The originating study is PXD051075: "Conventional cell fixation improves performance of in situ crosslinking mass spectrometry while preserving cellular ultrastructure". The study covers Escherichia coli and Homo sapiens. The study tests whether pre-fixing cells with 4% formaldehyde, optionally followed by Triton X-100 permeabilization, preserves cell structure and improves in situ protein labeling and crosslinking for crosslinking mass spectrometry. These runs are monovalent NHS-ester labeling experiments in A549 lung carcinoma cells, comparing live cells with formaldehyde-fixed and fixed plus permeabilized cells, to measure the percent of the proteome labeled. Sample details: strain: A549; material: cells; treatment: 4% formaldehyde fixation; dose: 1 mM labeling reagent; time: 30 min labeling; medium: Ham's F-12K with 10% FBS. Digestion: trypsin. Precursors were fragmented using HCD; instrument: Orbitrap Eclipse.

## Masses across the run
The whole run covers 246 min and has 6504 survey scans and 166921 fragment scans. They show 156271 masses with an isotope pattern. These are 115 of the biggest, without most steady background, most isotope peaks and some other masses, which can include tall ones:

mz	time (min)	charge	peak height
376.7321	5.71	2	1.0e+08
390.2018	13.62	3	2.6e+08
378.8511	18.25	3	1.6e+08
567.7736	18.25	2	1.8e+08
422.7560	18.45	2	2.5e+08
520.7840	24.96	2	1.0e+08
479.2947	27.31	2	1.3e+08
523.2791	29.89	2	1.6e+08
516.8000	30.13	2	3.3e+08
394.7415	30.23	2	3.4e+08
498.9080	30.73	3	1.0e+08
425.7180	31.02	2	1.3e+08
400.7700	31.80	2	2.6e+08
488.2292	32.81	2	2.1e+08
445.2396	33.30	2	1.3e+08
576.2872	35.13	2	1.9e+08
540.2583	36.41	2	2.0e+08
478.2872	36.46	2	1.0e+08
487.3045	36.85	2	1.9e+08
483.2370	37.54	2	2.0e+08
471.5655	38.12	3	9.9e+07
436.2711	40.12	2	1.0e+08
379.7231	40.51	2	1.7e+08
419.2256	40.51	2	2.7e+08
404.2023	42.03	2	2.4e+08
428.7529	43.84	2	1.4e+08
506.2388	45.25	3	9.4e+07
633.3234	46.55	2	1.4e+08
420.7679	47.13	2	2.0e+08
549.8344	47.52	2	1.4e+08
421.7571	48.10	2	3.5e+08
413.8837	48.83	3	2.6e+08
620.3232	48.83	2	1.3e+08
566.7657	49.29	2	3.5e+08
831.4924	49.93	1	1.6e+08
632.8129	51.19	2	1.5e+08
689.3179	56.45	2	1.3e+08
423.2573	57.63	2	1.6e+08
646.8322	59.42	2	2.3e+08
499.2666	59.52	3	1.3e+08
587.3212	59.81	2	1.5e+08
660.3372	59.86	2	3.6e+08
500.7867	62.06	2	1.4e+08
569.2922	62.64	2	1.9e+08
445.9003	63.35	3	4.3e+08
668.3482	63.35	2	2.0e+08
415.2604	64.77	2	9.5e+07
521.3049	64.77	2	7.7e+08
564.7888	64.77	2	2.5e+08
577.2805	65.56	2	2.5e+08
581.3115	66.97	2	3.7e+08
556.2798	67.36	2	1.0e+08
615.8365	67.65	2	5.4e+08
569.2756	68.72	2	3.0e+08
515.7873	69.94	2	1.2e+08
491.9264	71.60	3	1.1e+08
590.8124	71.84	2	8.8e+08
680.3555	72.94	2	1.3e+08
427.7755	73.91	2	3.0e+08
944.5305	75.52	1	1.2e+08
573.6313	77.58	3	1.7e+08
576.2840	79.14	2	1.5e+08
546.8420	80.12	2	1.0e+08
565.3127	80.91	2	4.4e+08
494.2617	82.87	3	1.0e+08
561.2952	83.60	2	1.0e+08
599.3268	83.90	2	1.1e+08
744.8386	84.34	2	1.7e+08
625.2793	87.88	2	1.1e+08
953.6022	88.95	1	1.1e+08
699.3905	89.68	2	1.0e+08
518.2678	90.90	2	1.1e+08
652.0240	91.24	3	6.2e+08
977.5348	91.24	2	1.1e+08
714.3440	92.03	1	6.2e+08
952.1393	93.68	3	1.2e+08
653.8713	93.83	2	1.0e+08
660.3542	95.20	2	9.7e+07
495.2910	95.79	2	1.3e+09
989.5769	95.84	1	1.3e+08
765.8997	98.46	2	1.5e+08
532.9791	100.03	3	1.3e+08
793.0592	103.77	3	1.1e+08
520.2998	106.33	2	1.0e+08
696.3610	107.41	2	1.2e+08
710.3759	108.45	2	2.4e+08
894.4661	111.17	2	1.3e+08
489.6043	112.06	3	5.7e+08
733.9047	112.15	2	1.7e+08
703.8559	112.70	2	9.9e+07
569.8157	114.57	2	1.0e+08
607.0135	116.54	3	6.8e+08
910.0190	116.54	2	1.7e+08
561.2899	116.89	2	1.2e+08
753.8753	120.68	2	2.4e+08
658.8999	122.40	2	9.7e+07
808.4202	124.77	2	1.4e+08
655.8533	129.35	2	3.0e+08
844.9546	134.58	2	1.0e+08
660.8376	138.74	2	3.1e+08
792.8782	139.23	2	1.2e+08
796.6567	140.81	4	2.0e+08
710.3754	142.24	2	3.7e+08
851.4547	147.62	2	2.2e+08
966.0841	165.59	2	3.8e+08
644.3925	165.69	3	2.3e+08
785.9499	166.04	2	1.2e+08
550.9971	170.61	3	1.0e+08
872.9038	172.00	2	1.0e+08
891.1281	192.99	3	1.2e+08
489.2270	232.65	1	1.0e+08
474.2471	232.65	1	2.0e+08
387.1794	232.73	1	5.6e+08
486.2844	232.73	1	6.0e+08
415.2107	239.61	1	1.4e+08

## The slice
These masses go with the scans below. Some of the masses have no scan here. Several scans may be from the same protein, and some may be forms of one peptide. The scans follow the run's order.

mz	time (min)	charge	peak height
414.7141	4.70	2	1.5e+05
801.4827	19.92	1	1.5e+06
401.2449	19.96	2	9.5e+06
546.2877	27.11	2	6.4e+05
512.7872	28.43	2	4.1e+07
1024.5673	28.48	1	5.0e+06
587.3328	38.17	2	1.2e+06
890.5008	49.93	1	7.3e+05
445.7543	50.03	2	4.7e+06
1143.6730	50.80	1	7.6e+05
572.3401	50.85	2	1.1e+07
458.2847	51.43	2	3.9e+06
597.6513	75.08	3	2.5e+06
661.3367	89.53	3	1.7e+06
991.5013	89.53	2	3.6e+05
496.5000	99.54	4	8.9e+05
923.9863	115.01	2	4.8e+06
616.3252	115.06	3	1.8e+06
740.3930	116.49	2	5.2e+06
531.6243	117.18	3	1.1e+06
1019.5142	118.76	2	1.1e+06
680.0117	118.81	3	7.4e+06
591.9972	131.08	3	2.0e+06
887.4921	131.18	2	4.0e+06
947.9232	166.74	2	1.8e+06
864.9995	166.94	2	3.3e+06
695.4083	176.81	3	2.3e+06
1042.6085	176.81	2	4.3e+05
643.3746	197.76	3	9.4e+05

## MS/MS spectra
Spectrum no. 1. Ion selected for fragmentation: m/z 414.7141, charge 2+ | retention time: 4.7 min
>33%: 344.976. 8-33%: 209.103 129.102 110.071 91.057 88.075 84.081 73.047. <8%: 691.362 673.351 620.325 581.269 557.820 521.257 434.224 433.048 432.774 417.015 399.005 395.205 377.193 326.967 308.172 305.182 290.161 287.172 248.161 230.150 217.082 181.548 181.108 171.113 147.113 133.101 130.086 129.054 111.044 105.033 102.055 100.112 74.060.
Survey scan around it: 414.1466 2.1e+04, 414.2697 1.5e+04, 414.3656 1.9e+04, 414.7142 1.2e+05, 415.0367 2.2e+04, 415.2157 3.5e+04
Assignments: 110.07 = Imm-H | 209.10 = b2 | 84.08 = Imm-K-NH3 | 129.10 = y1-H2O | 181.11 = a2 | 691.36 = y7 | 147.11 = y1 | 130.09 = y1-NH3 | 305.18 = y3 | 620.33 = y6 | 290.16 = b3-H2O | 521.26 = y5 | 308.17 = b3 | 248.16 = y2 | 434.22 = y4 | 377.19 = b4-H2O | 581.27 = b6 | 673.35 = y7-H2O | 74.06 = Imm-T | 102.06 = Imm-E | 230.15 = y2-H2O | 287.17 = y3-H2O | 395.21 = b4
First choice: HAVSEGTK [firm]
Source protein: Histone H2B type 1-K (H2BC12, O60814) (or a close relative)

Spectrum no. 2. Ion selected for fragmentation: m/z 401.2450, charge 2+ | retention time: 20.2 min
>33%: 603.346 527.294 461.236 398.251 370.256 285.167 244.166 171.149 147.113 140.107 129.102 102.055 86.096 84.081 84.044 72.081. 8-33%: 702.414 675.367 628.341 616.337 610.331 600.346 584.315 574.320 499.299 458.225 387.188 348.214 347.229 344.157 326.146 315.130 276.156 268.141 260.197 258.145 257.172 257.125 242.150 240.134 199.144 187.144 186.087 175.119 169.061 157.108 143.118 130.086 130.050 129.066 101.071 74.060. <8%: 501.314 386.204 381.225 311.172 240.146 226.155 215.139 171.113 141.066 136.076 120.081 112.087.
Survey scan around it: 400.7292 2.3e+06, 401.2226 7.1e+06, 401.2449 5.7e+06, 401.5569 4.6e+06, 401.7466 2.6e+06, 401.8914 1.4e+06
Assignments: 86.10 = Imm-L/I | 171.15 = a2 | 603.35 = y6 | 72.08 = Imm-V | 84.08 = Imm-K-NH3 | 129.10 = y1-H2O | 147.11 = y1 | 84.04 = Imm-Q-NH3 | 101.07 = Imm-Q | 130.09 = y1-NH3 | 702.41 = y7 | 347.23 = y3 | 199.14 = b2 | 344.16 = int(GAQS) | 260.20 = y2 | 257.13 = int(GAQ)
First choice: VVGAQSLK [firm]
Source protein: 6-phosphogluconate dehydrogenase, decarboxylating (PGD, P52209)
Another precursor seems to contribute: RQLETLGQEK [z=3] - 276.16 = y2 | 285.17 = b2 | 398.25 = b3 | 461.24 = y4 | 527.29 = b4 | 574.32 = y5 | 628.34 = b5 | 675.37 = y6

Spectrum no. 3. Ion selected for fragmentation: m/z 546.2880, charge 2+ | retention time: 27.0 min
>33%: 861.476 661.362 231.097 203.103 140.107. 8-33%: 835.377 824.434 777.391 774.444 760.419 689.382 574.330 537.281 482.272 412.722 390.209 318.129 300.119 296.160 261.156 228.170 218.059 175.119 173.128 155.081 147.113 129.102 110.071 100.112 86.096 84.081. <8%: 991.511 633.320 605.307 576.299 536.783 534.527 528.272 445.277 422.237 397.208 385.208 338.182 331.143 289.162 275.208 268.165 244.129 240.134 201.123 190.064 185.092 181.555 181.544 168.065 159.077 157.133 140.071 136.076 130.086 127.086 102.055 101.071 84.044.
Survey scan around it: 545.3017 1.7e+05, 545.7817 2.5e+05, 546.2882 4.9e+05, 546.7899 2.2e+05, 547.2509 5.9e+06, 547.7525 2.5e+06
Assignments: 861.48 = y7 | 661.36 = y5 | 203.10 = a2 | 231.10 = b2 | 86.10 = Imm-L/I | 300.12 = b3-H2O | 774.44 = y6 | 318.13 = b3 | 175.12 = y1 | 173.13 = int(SI-CO) | 574.33 = y4 | 390.21 = y3 | 537.28 = precursor-H2O++ | 422.24 = y7-H2O++ | 102.06 = Imm-E | 84.04 = Imm-E-H2O | 289.16 = y2 | 201.12 = int(SI)
First choice: TESISK(prop)TNR [good]
Source protein: MKI67 FHA domain-interacting nucleolar phosphoprotein (NIFK, Q9BYG3)

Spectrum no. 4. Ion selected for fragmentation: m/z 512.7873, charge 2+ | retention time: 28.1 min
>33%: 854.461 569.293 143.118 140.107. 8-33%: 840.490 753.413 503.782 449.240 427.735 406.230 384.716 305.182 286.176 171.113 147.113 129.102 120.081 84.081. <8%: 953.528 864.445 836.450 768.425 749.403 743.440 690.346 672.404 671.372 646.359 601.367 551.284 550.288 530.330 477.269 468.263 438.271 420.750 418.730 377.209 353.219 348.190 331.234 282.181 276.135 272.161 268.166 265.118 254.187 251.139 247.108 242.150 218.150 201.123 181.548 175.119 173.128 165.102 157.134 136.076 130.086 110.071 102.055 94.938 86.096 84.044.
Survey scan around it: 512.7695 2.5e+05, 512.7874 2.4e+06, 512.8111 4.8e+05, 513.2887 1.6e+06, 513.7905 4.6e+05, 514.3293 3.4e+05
Assignments: 143.12 = a2 | 854.46 = y7 | 569.29 = y5 | 171.11 = b2 | 427.74 = y7++ | 753.41 = y6 | 84.08 = Imm-K-NH3 | 406.23 = y4 | 286.18 = int(TK(prop)) | 129.10 = y1-H2O | 147.11 = y1 | 305.18 = y3 | 503.78 = precursor-H2O++ | 449.24 = int(TK(prop)Y) | 377.21 = y6++ | 130.09 = y1-NH3 | 218.15 = y2 | 836.45 = y7-H2O | 268.17 = int(TK(prop)-H2O) | 468.26 = y8-H2O++ | 348.19 = int(K(prop)Y) | 136.08 = Imm-Y | 265.12 = int(YT) | 551.28 = y5-H2O | 477.27 = y8++ | 418.73 = y7-H2O++ | 272.16 = b3 | 550.29 = int(TK(prop)YT) | 201.12 = y2-NH3 | 247.11 = int(YT-H2O) | 953.53 = y8 | 438.27 = b4-H2O
First choice: AVTK(prop)YTSAK [good]
Source protein: Histone H2B type 1-K (H2BC12, O60814) (or a close relative)

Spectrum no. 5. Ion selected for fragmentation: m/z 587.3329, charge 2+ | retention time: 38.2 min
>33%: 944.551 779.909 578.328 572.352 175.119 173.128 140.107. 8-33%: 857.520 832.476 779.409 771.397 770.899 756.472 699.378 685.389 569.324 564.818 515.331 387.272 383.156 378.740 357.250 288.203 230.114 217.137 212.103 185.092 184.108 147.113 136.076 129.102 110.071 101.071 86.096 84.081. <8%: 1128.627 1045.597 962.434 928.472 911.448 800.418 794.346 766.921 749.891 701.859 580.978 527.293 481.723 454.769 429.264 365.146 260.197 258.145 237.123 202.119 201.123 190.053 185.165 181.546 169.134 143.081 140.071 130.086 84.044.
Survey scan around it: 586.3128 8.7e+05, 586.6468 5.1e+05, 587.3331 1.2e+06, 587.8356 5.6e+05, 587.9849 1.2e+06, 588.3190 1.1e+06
Assignments: 578.33 = precursor-H2O++ | 572.35 = y5 | 944.55 = y8 | 175.12 = y1 | 756.47 = y6 | 857.52 = y7 | 230.11 = b2 | 288.20 = y2 | 212.10 = b2-H2O | 387.27 = y3 | 86.10 = Imm-L/I | 378.74 = y6++ | 101.07 = a1 | 515.33 = y4 | 429.26 = y7++ | 1045.60 = y9 | 202.12 = a2 | 84.04 = Imm-Q-NH3
First choice: QTSTK(prop)GQVLR [good]
Source protein: MKI67 FHA domain-interacting nucleolar phosphoprotein (NIFK, Q9BYG3)

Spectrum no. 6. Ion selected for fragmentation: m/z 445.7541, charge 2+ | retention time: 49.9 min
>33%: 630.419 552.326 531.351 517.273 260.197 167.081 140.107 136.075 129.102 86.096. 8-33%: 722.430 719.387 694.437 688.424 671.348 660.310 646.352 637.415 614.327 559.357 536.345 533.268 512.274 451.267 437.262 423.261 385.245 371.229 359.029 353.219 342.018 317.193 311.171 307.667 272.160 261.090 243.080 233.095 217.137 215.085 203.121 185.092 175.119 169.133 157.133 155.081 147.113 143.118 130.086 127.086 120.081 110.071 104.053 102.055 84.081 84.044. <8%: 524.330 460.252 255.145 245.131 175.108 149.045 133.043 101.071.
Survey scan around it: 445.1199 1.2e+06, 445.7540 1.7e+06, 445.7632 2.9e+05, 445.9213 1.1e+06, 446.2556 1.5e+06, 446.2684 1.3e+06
Assignments: 531.35 = y4 | 86.10 = Imm-L/I | 630.42 = y5 | 129.10 = y1-H2O | 260.20 = y2 | 147.11 = y1 | 84.08 = Imm-K-NH3 | 233.10 = a2 | 130.09 = y1-NH3 | 84.04 = Imm-E-H2O | 353.22 = int(VSK(prop)-H2O) | 102.06 = a1 | 385.25 = int(SK(prop)L) | 104.05 = Imm-M | 261.09 = b2 | 371.23 = int(VSK(prop)) | 243.08 = b2-H2O
First choice: EMVSK(prop)LK [good]
Source protein: 6-phosphogluconate dehydrogenase, decarboxylating (PGD, P52209)

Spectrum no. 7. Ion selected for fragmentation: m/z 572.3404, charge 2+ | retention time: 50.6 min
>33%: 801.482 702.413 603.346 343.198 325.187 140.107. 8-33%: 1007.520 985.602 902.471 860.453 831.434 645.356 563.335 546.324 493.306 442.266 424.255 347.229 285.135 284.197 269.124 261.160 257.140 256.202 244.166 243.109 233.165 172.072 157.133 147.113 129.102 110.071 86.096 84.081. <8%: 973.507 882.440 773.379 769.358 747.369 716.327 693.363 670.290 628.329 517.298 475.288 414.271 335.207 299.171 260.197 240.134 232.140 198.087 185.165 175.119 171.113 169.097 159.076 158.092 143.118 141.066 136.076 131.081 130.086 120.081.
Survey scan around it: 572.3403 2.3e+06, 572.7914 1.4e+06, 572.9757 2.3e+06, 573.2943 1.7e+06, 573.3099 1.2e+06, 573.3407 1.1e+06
Relative to scan 2, this peptide measures about 342.19 Da heavier. Shared peaks include that scan's y1, y2, y3, y6 and y7.
Assignments: 702.41 = y7 | 325.19 = b3-H2O | 801.48 = y8 | 603.35 = y6 | 343.20 = b3 | 256.20 = int(K(prop)V-CO) | 147.11 = y1 | 442.27 = b4 | 84.08 = Imm-K-NH3 | 129.10 = y1-H2O | 347.23 = y3 | 284.20 = int(K(prop)V) | 493.31 = y9++ | 563.34 = precursor-H2O++ | 985.60 = y9 | 86.10 = Imm-L/I | 424.26 = b4-H2O | 546.32 = y5 | 260.20 = y2 | 159.08 = b2 | 131.08 = a2 | 475.29 = y4 | 130.09 = y1-NH3 | 141.07 = b2-H2O | 414.27 = a4
First choice: GTK(prop)VVGAQSLK [good]
Source protein: 6-phosphogluconate dehydrogenase, decarboxylating (PGD, P52209)

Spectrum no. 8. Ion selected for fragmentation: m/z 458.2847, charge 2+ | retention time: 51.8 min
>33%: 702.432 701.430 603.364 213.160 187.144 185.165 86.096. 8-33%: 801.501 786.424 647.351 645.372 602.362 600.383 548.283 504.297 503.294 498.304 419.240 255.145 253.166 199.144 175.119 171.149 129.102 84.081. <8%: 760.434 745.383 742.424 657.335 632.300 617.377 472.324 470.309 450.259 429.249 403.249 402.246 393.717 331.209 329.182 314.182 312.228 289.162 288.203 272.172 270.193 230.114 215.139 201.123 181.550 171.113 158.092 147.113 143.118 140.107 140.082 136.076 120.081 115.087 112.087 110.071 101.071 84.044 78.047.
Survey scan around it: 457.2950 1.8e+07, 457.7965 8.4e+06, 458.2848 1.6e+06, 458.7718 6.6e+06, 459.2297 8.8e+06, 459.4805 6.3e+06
Assignments: 86.10 = Imm-L/I | 701.43 = y5 | 187.14 = a2 | 175.12 = y1 | 600.38 = y4 | 215.14 = b2 | 472.32 = y3 | 158.09 = y1-NH3 | 112.09 = Imm-R-NH3 | 270.19 = y2-H2O | 101.07 = Imm-Q | 84.04 = Imm-Q-NH3 | 288.20 = y2
First choice: TLTQK(prop)LR [good]
Source protein: MKI67 FHA domain-interacting nucleolar phosphoprotein (NIFK, Q9BYG3)

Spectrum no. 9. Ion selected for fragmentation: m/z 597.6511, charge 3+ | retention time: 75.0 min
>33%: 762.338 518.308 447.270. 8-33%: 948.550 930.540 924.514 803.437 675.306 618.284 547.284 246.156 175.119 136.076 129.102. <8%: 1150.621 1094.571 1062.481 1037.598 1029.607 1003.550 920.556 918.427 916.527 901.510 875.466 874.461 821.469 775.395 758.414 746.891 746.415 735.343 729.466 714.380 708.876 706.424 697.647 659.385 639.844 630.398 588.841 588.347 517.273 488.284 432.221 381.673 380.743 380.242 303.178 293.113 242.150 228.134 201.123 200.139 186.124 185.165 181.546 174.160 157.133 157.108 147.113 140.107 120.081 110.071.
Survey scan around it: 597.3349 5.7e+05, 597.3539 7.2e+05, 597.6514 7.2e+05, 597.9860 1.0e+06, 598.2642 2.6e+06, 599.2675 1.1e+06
Assignments: 762.34 = y8 | 675.31 = y7 | 246.16 = y2 | 930.54 = b10 | 175.12 = y1 | 618.28 = y6 | 432.22 = y4 | 303.18 = y3 | 120.08 = b3-H2O++ | 630.40 = b6 | 1062.48 = y12 | 200.14 = b2 | 729.47 = b7 | 381.67 = y8++ | 1029.61 = b11 | 918.43 = y10 | 157.11 = y1-H2O
First choice: AKGILFVGSGVSGGEEGAR [firm]
Source protein: 6-phosphogluconate dehydrogenase, decarboxylating (PGD, P52209)
Another precursor seems to contribute: RIPIPELEAR [z=2] - 488.28 = y4 | 706.42 = b6 | 714.38 = y6 | 924.51 = y8 | 948.55 = b8 | 1037.60 = y9

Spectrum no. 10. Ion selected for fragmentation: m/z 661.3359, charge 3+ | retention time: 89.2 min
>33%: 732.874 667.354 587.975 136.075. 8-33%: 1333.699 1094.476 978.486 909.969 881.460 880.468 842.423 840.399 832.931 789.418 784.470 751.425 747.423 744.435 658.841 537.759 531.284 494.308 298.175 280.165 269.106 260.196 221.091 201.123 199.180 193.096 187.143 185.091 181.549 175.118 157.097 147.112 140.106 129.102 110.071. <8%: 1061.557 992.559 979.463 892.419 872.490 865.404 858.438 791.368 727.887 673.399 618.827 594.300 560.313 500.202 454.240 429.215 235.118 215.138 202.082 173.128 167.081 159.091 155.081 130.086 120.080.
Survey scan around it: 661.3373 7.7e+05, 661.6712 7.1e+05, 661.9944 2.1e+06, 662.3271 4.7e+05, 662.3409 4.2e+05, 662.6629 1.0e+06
Assignments: 667.35 = y12++ | 136.08 = Imm-Y | 732.87 = y13++ | 587.98 = y16+++ | 1333.70 = y12 | 494.31 = y4 | 832.93 = y15++ | 881.46 = y16++ | 298.18 = int(PSL) | 185.09 = int(PS) | 909.97 = y17++ | 789.42 = y14++ | 129.10 = y1-H2O | 260.20 = y2 | 147.11 = y1 | 193.10 = a2 | 221.09 = b2 | 880.47 = y7 | 280.17 = int(PSL-H2O) | 201.12 = int(SL) | 751.43 = y6 | 157.10 = int(PS-CO) | 658.84 = y12-NH3++ | 110.07 = Imm-H | 235.12 = int(PH) | 429.22 = int(PSLM) | 173.13 = int(SL-CO) | 167.08 = int(PS-H2O) | 618.83 = y11++ | 130.09 = y1-NH3 | 159.09 = Imm-W | 454.24 = int(PGGNK) | 155.08 = int(GP)
First choice: YGPSLMPGGNKEAWPHIK [firm]
Source protein: 6-phosphogluconate dehydrogenase, decarboxylating (PGD, P52209)
Another precursor seems to contribute: MHTTFEHDIQALGTQVR [z=3] - 175.12 = y1 | 269.11 = b2 | 560.31 = y5 | 673.40 = y6 | 744.44 = y7 | 872.49 = y8

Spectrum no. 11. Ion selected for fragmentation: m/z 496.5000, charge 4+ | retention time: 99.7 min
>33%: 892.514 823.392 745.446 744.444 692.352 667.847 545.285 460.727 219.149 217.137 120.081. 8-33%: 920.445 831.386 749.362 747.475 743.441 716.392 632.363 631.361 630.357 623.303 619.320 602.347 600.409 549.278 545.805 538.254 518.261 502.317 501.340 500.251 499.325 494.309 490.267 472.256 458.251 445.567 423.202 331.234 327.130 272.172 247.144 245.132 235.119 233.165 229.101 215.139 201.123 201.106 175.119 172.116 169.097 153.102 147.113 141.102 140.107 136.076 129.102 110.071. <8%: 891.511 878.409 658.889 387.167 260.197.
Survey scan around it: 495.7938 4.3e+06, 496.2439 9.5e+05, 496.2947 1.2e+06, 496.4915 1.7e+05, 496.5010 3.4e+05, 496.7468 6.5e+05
Relative to scan 10, the neutral mass is about 0.99 Da heavier. Shared peaks include scan 10's y1, y2 and y4. Shifted by that mass, divided by the ion's charge: scan 10's y11++ to 619.32, y12++ to 667.85.
Assignments: 667.85 = y12++ | 494.31 = y4 | 445.57 = y12+++ | 500.25 = b5-H2O | 129.10 = y1-H2O | 136.08 = Imm-Y | 619.32 = y11++ | 147.11 = y1 | 490.27 = a5 | 518.26 = b5 | 110.07 = Imm-H | 260.20 = y2 | 387.17 = b4-H2O
First choice: YGPSLMPGGN(deam)KEAWPHIK [fair]
Source protein: 6-phosphogluconate dehydrogenase, decarboxylating (PGD, P52209), if the peptide is right

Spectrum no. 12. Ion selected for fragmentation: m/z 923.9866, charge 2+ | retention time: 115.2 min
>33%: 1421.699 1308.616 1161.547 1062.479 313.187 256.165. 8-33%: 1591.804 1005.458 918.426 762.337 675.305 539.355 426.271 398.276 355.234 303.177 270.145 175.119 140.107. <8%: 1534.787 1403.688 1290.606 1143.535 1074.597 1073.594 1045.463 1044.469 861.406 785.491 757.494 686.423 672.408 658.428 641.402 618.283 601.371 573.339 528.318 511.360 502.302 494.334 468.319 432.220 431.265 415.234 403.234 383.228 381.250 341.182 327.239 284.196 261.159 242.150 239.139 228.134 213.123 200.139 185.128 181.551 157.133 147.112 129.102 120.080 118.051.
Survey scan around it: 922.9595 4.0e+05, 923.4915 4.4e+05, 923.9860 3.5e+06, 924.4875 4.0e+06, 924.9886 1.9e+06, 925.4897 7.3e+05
Compared with scan 9, the neutral mass is about 56.03 Da heavier. Recurring here: that scan's y1, y3, y4, y6, y7, y8, y10 and y12. Shifted by that mass: scan 9's b2 to 256.17, b6 to 686.42, b7 to 785.49.
Assignments: 1062.48 = y12 | 1308.62 = y14 | 313.19 = b3 | 1161.55 = y13 | 1421.70 = y15 | 256.17 = b2 | 426.27 = b4 | 398.28 = a4 | 762.34 = y8 | 1591.80 = y17 | 918.43 = y10 | 1005.46 = y11 | 355.23 = int(K(prop)GI) | 303.18 = y3 | 175.12 = y1 | 539.36 = b5 | 675.31 = y7 | 284.20 = int(GIL) | 432.22 = y4 | 239.14 = b2-NH3 | 686.42 = b6 | 861.41 = y9 | 511.36 = a5 | 785.49 = b7 | 242.15 = int(K(prop)G) | 658.43 = a6 | 1045.46 = y12-NH3 | 1044.47 = y12-H2O | 1534.79 = y16 | 120.08 = Imm-F | 431.27 = int(GILF) | 1403.69 = y15-H2O | 468.32 = int(K(prop)GIL) | 261.16 = int(LF) | 1290.61 = y14-H2O | 618.28 = y6 | 757.49 = a7 | 1143.54 = y13-H2O
First choice: AK(prop)GILFVGSGVSGGEEGAR [good]
Source protein: 6-phosphogluconate dehydrogenase, decarboxylating (PGD, P52209)

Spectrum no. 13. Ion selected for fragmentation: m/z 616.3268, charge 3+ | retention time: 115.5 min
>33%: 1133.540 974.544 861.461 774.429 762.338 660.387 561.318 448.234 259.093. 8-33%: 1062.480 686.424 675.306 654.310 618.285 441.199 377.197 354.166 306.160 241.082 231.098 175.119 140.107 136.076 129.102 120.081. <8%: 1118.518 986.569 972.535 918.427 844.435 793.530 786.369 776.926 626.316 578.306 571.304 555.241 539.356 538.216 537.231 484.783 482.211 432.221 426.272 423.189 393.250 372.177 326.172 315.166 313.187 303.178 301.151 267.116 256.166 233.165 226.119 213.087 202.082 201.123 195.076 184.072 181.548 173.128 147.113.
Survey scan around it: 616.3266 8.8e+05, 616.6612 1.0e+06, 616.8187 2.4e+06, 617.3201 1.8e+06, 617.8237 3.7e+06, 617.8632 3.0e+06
The same neutral mass as scan 12, at another charge and at about the same time. Recurring here: scan 12's y1, y3, y4, y6, y7, y8, y10 and y12.
Assignments: 762.34 = y8 | 675.31 = y7 | 686.42 = b6 | 175.12 = y1 | 120.08 = Imm-F | 618.29 = y6 | 1062.48 = y12 | 432.22 = y4 | 256.17 = b2 | 918.43 = y10 | 303.18 = y3 | 539.36 = b5 | 301.15 = int(VGSG) | 426.27 = b4 | 313.19 = b3 | 202.08 = int(GSG) | 393.25 = b7++ | 184.07 = int(GSG-H2O) | 986.57 = b10 | 484.78 = b10-H2O++
First choice: AK(prop)GILFVGSGVSGGEEGAR [good]
Source protein: 6-phosphogluconate dehydrogenase, decarboxylating (PGD, P52209)

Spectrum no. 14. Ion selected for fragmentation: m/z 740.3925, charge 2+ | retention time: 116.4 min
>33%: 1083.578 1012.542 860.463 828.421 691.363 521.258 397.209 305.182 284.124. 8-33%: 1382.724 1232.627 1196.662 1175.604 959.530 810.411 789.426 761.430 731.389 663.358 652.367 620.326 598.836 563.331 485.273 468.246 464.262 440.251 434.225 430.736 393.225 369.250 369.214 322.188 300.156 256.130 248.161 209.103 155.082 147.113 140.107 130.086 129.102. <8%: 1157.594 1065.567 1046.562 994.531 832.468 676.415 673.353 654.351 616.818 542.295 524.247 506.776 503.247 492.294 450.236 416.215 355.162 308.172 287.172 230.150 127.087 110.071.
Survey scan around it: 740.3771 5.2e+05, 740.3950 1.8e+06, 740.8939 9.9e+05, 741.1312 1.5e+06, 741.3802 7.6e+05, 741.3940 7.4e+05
Relative to scan 1, this peptide measures about 651.36 Da heavier. Recurring here: that scan's y1, y2, y3, y4, y5, y6 and y7. Shifted by that mass: scan 1's b2 to 860.46 (b8 here), b3 to 959.53 (b9 here), b4 to 1046.56 (b10 here), b6 to 1232.63 (b12 here).
Assignments: 284.12 = b3 | 828.42 = y8 | 521.26 = y5 | 691.36 = y7 | 1083.58 = y10 | 305.18 = y3 | 1012.54 = y9 | 397.21 = b4 | 860.46 = b8 | 959.53 = b9 | 620.33 = y6 | 789.43 = b7 | 731.39 = precursor-H2O++ | 155.08 = b2 | 652.37 = b6 | 468.25 = b5 | 147.11 = y1 | 369.21 = a4 | 129.10 = y1-H2O | 248.16 = y2 | 1196.66 = y11 | 598.84 = y11++ | 434.23 = y4 | 130.09 = y1-NH3 | 440.25 = a5 | 393.23 = int(AK(prop)H) | 1175.60 = b11 | 810.41 = y8-H2O | 761.43 = a7 | 256.13 = a3 | 300.16 = int(GEL) | 1382.72 = y13 | 369.25 = int(LAK(prop)) | 663.36 = y12++ | 322.19 = int(K(prop)H) | 209.10 = int(HA) | 464.26 = int(AK(prop)HA) | 430.74 = b8++ | 1232.63 = b12 | 503.25 = y5-H2O | 416.22 = y4-H2O | 542.30 = y10++ | 1046.56 = b10 | 506.78 = y9++ | 492.29 = int(K(prop)HAV) | 308.17 = int(HAV) | 450.24 = b5-H2O | 616.82 = b12++ | 1157.59 = b11-H2O | 832.47 = a8 | 1065.57 = y10-H2O | 654.35 = y12-H2O++ | 673.35 = y7-H2O | 230.15 = y2-H2O | 110.07 = Imm-H | 127.09 = a2 | 287.17 = y3-H2O | 994.53 = y9-H2O
First choice: PGELAK(prop)HAVSEGTK [good]
Source protein: Histone H2B type 1-K (H2BC12, O60814) (or a close relative)

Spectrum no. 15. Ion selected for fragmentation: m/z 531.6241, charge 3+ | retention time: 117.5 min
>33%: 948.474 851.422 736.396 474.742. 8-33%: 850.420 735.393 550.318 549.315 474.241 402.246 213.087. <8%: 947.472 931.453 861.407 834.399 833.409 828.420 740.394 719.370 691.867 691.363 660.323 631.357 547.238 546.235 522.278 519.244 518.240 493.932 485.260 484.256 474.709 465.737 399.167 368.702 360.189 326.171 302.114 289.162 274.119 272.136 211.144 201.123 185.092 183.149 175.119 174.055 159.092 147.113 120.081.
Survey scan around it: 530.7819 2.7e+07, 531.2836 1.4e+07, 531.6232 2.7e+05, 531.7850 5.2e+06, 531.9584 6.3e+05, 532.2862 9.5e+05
Assignments: 493.93 = y14+++ | 183.15 = a2 | 211.14 = b2 | 691.87 = y13++ | 740.39 = y14++ | 691.36 = y7 | 828.42 = y8 | 147.11 = y1
First choice: LPGELAK(prop)HAVSEGTK [speculative]
Source protein: Histone H2B type 1-K (H2BC12, O60814) (or a close relative), if the peptide is right

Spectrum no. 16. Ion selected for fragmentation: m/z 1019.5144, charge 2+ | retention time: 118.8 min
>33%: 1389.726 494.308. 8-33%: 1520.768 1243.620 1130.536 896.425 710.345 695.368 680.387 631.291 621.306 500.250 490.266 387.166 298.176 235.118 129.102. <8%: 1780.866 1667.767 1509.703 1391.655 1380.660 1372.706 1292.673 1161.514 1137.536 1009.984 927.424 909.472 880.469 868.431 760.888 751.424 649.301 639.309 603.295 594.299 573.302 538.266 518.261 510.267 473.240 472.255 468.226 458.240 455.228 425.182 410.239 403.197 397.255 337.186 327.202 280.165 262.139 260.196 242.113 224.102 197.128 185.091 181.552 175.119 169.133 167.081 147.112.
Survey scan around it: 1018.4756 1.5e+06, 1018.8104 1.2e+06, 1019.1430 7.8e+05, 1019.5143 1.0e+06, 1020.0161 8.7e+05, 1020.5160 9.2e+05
Against scan 10, this peptide measures about 56.03 Da heavier. Shared peaks include that scan's y1, y2, y4, y6 and y7. Shifted by that mass, divided by the ion's charge: scan 10's y12 to 1389.73, y12++ to 695.37, y13++ to 760.89, y16++ to 909.47.
Assignments: 1389.73 = y12 | 494.31 = y4 | 1520.77 = y13 | 129.10 = y1-H2O | 235.12 = int(PH) | 500.25 = b5-H2O | 298.18 = int(PSL) | 631.29 = b6-H2O | 695.37 = y12++ | 621.31 = a6 | 387.17 = b4-H2O | 680.39 = y5 | 490.27 = a5 | 280.17 = int(PSL-H2O) | 518.26 = b5 | 1292.67 = y11 | 751.42 = y6 | 639.31 = int(PGGNK(prop)E) | 649.30 = b6 | 224.10 = int(GPS-H2O) | 397.26 = y3 | 147.11 = y1 | 510.27 = int(PGGNK(prop)) | 185.09 = int(PS) | 167.08 = int(PS-H2O) | 909.47 = y16++ | 260.20 = y2 | 760.89 = y13++ | 242.11 = int(GPS) | 1372.71 = y12-NH3 | 880.47 = y7
First choice: YGPSLMPGGNK(prop)EAWPHIK [good]
Source protein: 6-phosphogluconate dehydrogenase, decarboxylating (PGD, P52209)

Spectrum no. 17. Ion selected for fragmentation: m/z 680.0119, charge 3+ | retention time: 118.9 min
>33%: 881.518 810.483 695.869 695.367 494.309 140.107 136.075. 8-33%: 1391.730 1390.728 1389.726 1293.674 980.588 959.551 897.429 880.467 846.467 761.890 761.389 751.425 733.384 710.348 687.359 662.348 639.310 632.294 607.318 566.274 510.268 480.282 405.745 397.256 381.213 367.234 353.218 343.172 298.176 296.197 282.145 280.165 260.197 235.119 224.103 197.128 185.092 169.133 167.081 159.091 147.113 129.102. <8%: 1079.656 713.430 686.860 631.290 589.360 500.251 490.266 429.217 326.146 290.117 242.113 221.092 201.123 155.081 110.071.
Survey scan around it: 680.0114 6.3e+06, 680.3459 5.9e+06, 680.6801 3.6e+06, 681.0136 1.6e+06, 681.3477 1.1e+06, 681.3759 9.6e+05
Assignments: 494.31 = y4 | 136.08 = Imm-Y | 695.37 = y12++ | 298.18 = int(PSL) | 751.43 = y6 | 159.09 = Imm-W | 880.47 = y7 | 280.17 = int(PSL-H2O) | 397.26 = y3 | 639.31 = int(PGGNK(prop)E) | 147.11 = y1 | 260.20 = y2 | 510.27 = int(PGGNK(prop)) | 129.10 = y1-H2O | 1389.73 = y12 | 224.10 = int(GPS-H2O) | 686.86 = y12-NH3++ | 500.25 = b5-H2O | 429.22 = int(PSLM) | 110.07 = Imm-H | 631.29 = b6-H2O | 221.09 = b2 | 326.15 = int(PGGN) | 242.11 = int(GPS)
First choice: YGPSLMPGGNK(prop)EAWPHIK [speculative]
Source protein: 6-phosphogluconate dehydrogenase, decarboxylating (PGD, P52209), if the peptide is right

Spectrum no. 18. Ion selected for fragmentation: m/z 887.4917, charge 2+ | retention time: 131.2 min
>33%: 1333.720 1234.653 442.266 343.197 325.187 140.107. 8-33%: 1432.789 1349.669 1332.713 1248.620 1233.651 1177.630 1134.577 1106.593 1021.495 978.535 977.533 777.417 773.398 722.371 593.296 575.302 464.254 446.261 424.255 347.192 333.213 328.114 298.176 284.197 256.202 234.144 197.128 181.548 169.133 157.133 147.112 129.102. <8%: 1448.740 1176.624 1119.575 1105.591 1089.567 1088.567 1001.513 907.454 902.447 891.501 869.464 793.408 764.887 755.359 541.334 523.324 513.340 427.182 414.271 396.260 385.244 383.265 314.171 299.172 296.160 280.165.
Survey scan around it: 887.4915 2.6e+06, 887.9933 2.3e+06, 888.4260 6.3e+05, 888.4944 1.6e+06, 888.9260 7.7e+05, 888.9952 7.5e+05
Against scan 7, the neutral mass is about 630.30 Da heavier. Shared peaks include that scan's b3, b4 and y1. Shifted by that mass: that scan's y3 to 977.53 (y8 here), y4 to 1105.59 (y9 here), y5 to 1176.62 (y10 here), y6 to 1233.65 (y11 here), y7 to 1332.71 (y12 here).
Assignments: 325.19 = b3-H2O | 343.20 = b3 | 442.27 = b4 | 1233.65 = y11 | 234.14 = y2 | 1332.71 = y12 | 424.26 = b4-H2O | 464.25 = y4 | 593.30 = y5 | 129.10 = y1-H2O | 977.53 = y8 | 777.42 = y6 | 147.11 = y1 | 333.21 = y3 | 414.27 = a4 | 1105.59 = y9 | 523.32 = b5-H2O | 541.33 = b5 | 1176.62 = y10 | 383.27 = int(K(prop)VV) | 385.24 = int(TK(prop)V) | 1089.57 = y9-NH3 M+1 | 1088.57 = y9-NH3 | 513.34 = a5
First choice: GTK(prop)VVGAQSLK(prop)EMVSK [good]
Source protein: 6-phosphogluconate dehydrogenase, decarboxylating (PGD, P52209)

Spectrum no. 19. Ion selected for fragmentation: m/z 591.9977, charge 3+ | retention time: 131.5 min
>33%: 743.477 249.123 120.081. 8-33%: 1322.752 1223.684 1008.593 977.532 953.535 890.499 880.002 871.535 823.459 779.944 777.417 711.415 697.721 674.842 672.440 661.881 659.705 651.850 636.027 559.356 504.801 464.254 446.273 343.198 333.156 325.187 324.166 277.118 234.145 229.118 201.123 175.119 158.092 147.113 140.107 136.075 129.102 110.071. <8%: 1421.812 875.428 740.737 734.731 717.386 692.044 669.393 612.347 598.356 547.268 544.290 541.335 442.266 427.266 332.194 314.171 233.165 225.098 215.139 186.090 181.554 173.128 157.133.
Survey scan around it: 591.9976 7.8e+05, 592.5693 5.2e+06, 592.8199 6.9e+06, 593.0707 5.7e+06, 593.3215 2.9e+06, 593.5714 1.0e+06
Same neutral mass as scan 18, at another charge and at about the same time. Shared peaks include scan 18's b3, b4, b5, y1, y2, y4, y6 and y8.
Assignments: 777.42 = y6 | 977.53 = y8 | 325.19 = b3-H2O | 234.15 = y2 | 890.50 = y7 | 343.20 = b3 | 129.10 = y1-H2O | 464.25 = y4 | 147.11 = y1 | 541.34 = b5 | 442.27 = b4 | 598.36 = b6 | 669.39 = b7 | 544.29 = y9-H2O++
First choice: GTK(prop)VVGAQSLK(prop)EMVSK [good]
Source protein: 6-phosphogluconate dehydrogenase, decarboxylating (PGD, P52209)

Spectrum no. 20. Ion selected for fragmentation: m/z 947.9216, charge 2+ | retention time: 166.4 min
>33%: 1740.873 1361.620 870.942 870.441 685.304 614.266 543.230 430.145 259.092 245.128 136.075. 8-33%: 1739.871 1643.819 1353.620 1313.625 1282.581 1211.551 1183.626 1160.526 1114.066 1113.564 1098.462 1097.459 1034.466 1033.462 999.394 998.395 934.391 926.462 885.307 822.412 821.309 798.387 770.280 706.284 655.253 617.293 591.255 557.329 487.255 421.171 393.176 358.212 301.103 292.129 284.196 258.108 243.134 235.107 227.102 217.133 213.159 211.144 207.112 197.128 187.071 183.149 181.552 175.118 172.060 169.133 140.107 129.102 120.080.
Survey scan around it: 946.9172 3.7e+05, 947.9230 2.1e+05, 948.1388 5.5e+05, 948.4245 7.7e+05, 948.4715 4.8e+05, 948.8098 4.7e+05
Assignments: -
First choice: unassigned

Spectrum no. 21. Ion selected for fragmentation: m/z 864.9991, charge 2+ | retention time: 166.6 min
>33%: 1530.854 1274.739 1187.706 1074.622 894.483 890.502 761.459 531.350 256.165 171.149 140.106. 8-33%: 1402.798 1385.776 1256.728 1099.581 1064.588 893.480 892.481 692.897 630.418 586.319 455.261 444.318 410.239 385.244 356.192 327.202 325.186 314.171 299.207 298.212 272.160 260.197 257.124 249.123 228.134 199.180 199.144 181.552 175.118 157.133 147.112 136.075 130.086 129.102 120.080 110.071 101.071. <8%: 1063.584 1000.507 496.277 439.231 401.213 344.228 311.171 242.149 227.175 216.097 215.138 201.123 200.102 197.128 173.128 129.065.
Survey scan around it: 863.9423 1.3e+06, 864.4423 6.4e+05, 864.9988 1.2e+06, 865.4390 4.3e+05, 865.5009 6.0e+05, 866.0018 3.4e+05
Compared with scan 6, this peptide measures about 838.49 Da heavier. Recurring here: that scan's y1, y2, y4 and y5. Shifted by that mass: scan 6's b2 to 1099.58 (b10 here).
Assignments: 1074.62 = y8 | 1274.74 = y10 | 890.50 = y7 | 531.35 = y4 | 171.15 = a2 | 1187.71 = y9 | 1530.85 = y13 | 761.46 = y6 | 256.17 = b3 | 630.42 = y5 | 1402.80 = y11 | 199.14 = b2 | 129.10 = y1-H2O | 444.32 = y3 | 147.11 = y1 | 327.20 = b4 | 356.19 = int(VGAQ) | 260.20 = y2 | 299.21 = a4 | 692.90 = y11-H2O++ | 1385.78 = y11-NH3 | 455.26 = b5 | 257.12 = int(GAQ) | 385.24 = int(SLK(prop)) | 130.09 = y1-NH3 | 272.16 = int(SK(prop)) | 298.21 = int(LK(prop)) | 1256.73 = y10-H2O | 1099.58 = b10 | 228.13 = int(VGA) | 101.07 = Imm-Q | 314.17 = int(K(prop)E) | 200.10 = int(AQ) | 173.13 = int(SL-CO) | 129.07 = int(GA) | 216.10 = int(QS) | 201.12 = int(SL)
First choice: VVGAQSLK(prop)EMVSK(prop)LK [good]
Source protein: 6-phosphogluconate dehydrogenase, decarboxylating (PGD, P52209)

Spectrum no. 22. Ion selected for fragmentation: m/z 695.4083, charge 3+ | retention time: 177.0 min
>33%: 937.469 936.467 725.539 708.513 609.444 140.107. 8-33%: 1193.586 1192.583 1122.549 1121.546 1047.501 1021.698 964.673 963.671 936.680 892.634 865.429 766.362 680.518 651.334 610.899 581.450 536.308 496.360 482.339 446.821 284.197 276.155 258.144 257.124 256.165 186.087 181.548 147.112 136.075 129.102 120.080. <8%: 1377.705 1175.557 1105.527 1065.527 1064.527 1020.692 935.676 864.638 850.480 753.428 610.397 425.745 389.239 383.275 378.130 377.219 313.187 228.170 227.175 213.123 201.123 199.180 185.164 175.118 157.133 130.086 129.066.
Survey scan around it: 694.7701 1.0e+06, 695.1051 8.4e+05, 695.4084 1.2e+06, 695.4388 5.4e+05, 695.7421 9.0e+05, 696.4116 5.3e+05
Assignments: 708.51 = b6 | 609.44 = b5 | 937.47 = y8 M+1 | 936.47 = y8 | 1122.55 = y10 M+1 | 865.43 = y7 | 1193.59 = y11 M+1 | 1121.55 = y10 | 892.63 = b7 | 766.36 = y6 | 1192.58 = y11 | 446.82 = b7++ | 496.36 = b4 | 680.52 = a6 | 651.33 = y5 | 257.12 = int(AGQ) | 129.10 = y1-H2O | 964.67 = b8 M+1 | 120.08 = Imm-F | 536.31 = y4 | 963.67 = b8 | 186.09 = int(GQ) | 284.20 = int(VK(prop)) | 276.16 = y2 | 1021.70 = b9 M+1 | 258.14 = y2-H2O | 256.17 = int(K(prop)A) | 1047.50 = y9-NH3 | 147.11 = y1 | 482.34 = b8++ | 581.45 = a5 | 1020.69 = b9 | 228.17 = int(K(prop)A-CO) | 389.24 = y3 | 935.68 = a8 | 227.18 = int(II) | 864.64 = a7 | 610.40 = b11++ | 1065.53 = y9 M+1 | 199.18 = int(II-CO) | 313.19 = int(K(prop)AG) | 129.07 = int(AG) | 1064.53 = y9 | 383.28 = b3 | 378.13 = int(DDF) | 130.09 = y1-NH3 | 1175.56 = y11-NH3
First choice: RIILLVK(prop)AGQAVDDFIEK [good]
Source protein: 6-phosphogluconate dehydrogenase, decarboxylating (PGD, P52209)

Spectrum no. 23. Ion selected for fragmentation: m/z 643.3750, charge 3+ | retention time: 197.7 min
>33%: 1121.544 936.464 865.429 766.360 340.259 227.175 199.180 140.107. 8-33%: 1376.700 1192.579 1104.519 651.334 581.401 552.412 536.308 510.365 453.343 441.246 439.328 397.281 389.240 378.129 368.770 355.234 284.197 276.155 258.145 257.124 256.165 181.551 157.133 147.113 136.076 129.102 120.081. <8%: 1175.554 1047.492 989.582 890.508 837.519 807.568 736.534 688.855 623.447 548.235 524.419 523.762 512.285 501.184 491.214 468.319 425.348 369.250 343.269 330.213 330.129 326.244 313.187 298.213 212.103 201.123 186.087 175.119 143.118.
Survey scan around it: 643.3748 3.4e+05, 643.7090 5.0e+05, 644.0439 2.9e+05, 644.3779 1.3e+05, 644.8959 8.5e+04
Compared with scan 22, this peptide measures about 156.10 Da lighter. Recurring here: scan 22's y3, y4, y5, y6, y7, y8, y10 and y11. Shifted by that mass: scan 22's b3 to 227.18 (b2 here), b4 to 340.26 (b3 here), b5 to 453.34 (b4 here), b6 to 552.41 (b5 here), b7 to 736.53 (b6 here).
Assignments: 199.18 = a2 | 227.18 = b2 | 766.36 = y6 | 340.26 = b3 | 865.43 = y7 | 936.46 = y8 | 1121.54 = y10 | 1192.58 = y11 | 284.20 = int(VK(prop)) | 651.33 = y5 | 397.28 = int(LVK(prop)) | 120.08 = Imm-F | 276.16 = y2 | 510.37 = int(LLVK(prop)) | 453.34 = b4 | 378.13 = int(DDF) | 258.15 = y2-H2O | 536.31 = y4 | 439.33 = int(ILLV) | 389.24 = y3 | 257.12 = int(AGQ) | 129.10 = y1-H2O | 1376.70 = y12 | 256.17 = int(K(prop)A) | 368.77 = b6++ | 552.41 = b5 | 1104.52 = y10-NH3 | 441.25 = int(K(prop)AGQ) | 147.11 = y1 | 355.23 = int(VK(prop)A) | 468.32 = int(LVK(prop)A) | 523.76 = y9-H2O++ | 326.24 = int(LLV) | 186.09 = int(GQ) | 330.13 = int(VDD) | 688.86 = y12++ | 736.53 = b6 | 491.21 = int(DDFI) | 1047.49 = y9-NH3 | 1175.55 = y11-NH3 | 313.19 = int(K(prop)AG) | 425.35 = a4 | 807.57 = b7 | 524.42 = a5
First choice: IILLVK(prop)AGQAVDDFIEK [good]
Source protein: 6-phosphogluconate dehydrogenase, decarboxylating (PGD, P52209)

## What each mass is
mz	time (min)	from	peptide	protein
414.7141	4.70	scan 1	HAVSEGTK	H2BC12 (or a close relative)
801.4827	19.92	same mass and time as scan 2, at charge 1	VVGAQSLK	PGD
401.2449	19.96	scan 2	VVGAQSLK	PGD
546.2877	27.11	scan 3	TESISK(prop)TNR	NIFK
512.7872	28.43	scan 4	AVTK(prop)YTSAK	H2BC12 (or a close relative)
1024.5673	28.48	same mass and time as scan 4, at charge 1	AVTK(prop)YTSAK	H2BC12 (or a close relative)
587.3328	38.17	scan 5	QTSTK(prop)GQVLR	NIFK
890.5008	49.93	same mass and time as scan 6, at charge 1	EMVSK(prop)LK	PGD
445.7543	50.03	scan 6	EMVSK(prop)LK	PGD
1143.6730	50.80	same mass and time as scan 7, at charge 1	GTK(prop)VVGAQSLK	PGD
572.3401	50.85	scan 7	GTK(prop)VVGAQSLK	PGD
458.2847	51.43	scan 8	TLTQK(prop)LR	NIFK
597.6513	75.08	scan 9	AKGILFVGSGVSGGEEGAR	PGD
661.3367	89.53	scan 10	YGPSLMPGGNKEAWPHIK	PGD
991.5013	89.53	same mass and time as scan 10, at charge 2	YGPSLMPGGNKEAWPHIK	PGD
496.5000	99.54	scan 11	YGPSLMPGGN(deam)KEAWPHIK (uncertain)	PGD, if the peptide is right
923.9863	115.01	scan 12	AK(prop)GILFVGSGVSGGEEGAR	PGD
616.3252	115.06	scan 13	AK(prop)GILFVGSGVSGGEEGAR	PGD
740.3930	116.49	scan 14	PGELAK(prop)HAVSEGTK	H2BC12 (or a close relative)
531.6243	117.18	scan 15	LPGELAK(prop)HAVSEGTK (only a guess)	H2BC12 (or a close relative), if the peptide is right
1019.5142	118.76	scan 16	YGPSLMPGGNK(prop)EAWPHIK	PGD
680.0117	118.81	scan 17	YGPSLMPGGNK(prop)EAWPHIK (only a guess)	PGD, if the peptide is right
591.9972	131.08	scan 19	GTK(prop)VVGAQSLK(prop)EMVSK	PGD
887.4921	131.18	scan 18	GTK(prop)VVGAQSLK(prop)EMVSK	PGD
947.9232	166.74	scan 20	unassigned	-
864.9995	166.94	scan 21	VVGAQSLK(prop)EMVSK(prop)LK	PGD
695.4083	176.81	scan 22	RIILLVK(prop)AGQAVDDFIEK	PGD
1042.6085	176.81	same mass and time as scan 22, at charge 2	RIILLVK(prop)AGQAVDDFIEK	PGD
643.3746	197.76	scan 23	IILLVK(prop)AGQAVDDFIEK	PGD

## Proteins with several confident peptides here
- Scans 1, 4 and 14: 3 peptides of Histone H2B type 1-K (H2BC12, O60814). These scans cover residues 104-126 of its 126 residues. Each could also come from a close relative. Scan 15 may belong here too.
- Scans 2, 6, 7, 9, 10, 12, 13, 16, 18, 19, 21, 22 and 23: 9 peptides of 6-phosphogluconate dehydrogenase, decarboxylating (PGD, P52209). These scans cover residues 49-66, 70-87 and 118-154 of its 483 residues. Scans 11 and 17 may belong here too.
- Scans 3, 5 and 8: 3 peptides of MKI67 FHA domain-interacting nucleolar phosphoprotein (NIFK, Q9BYG3). These scans cover residues 154-160 and 193-211 of its 293 residues.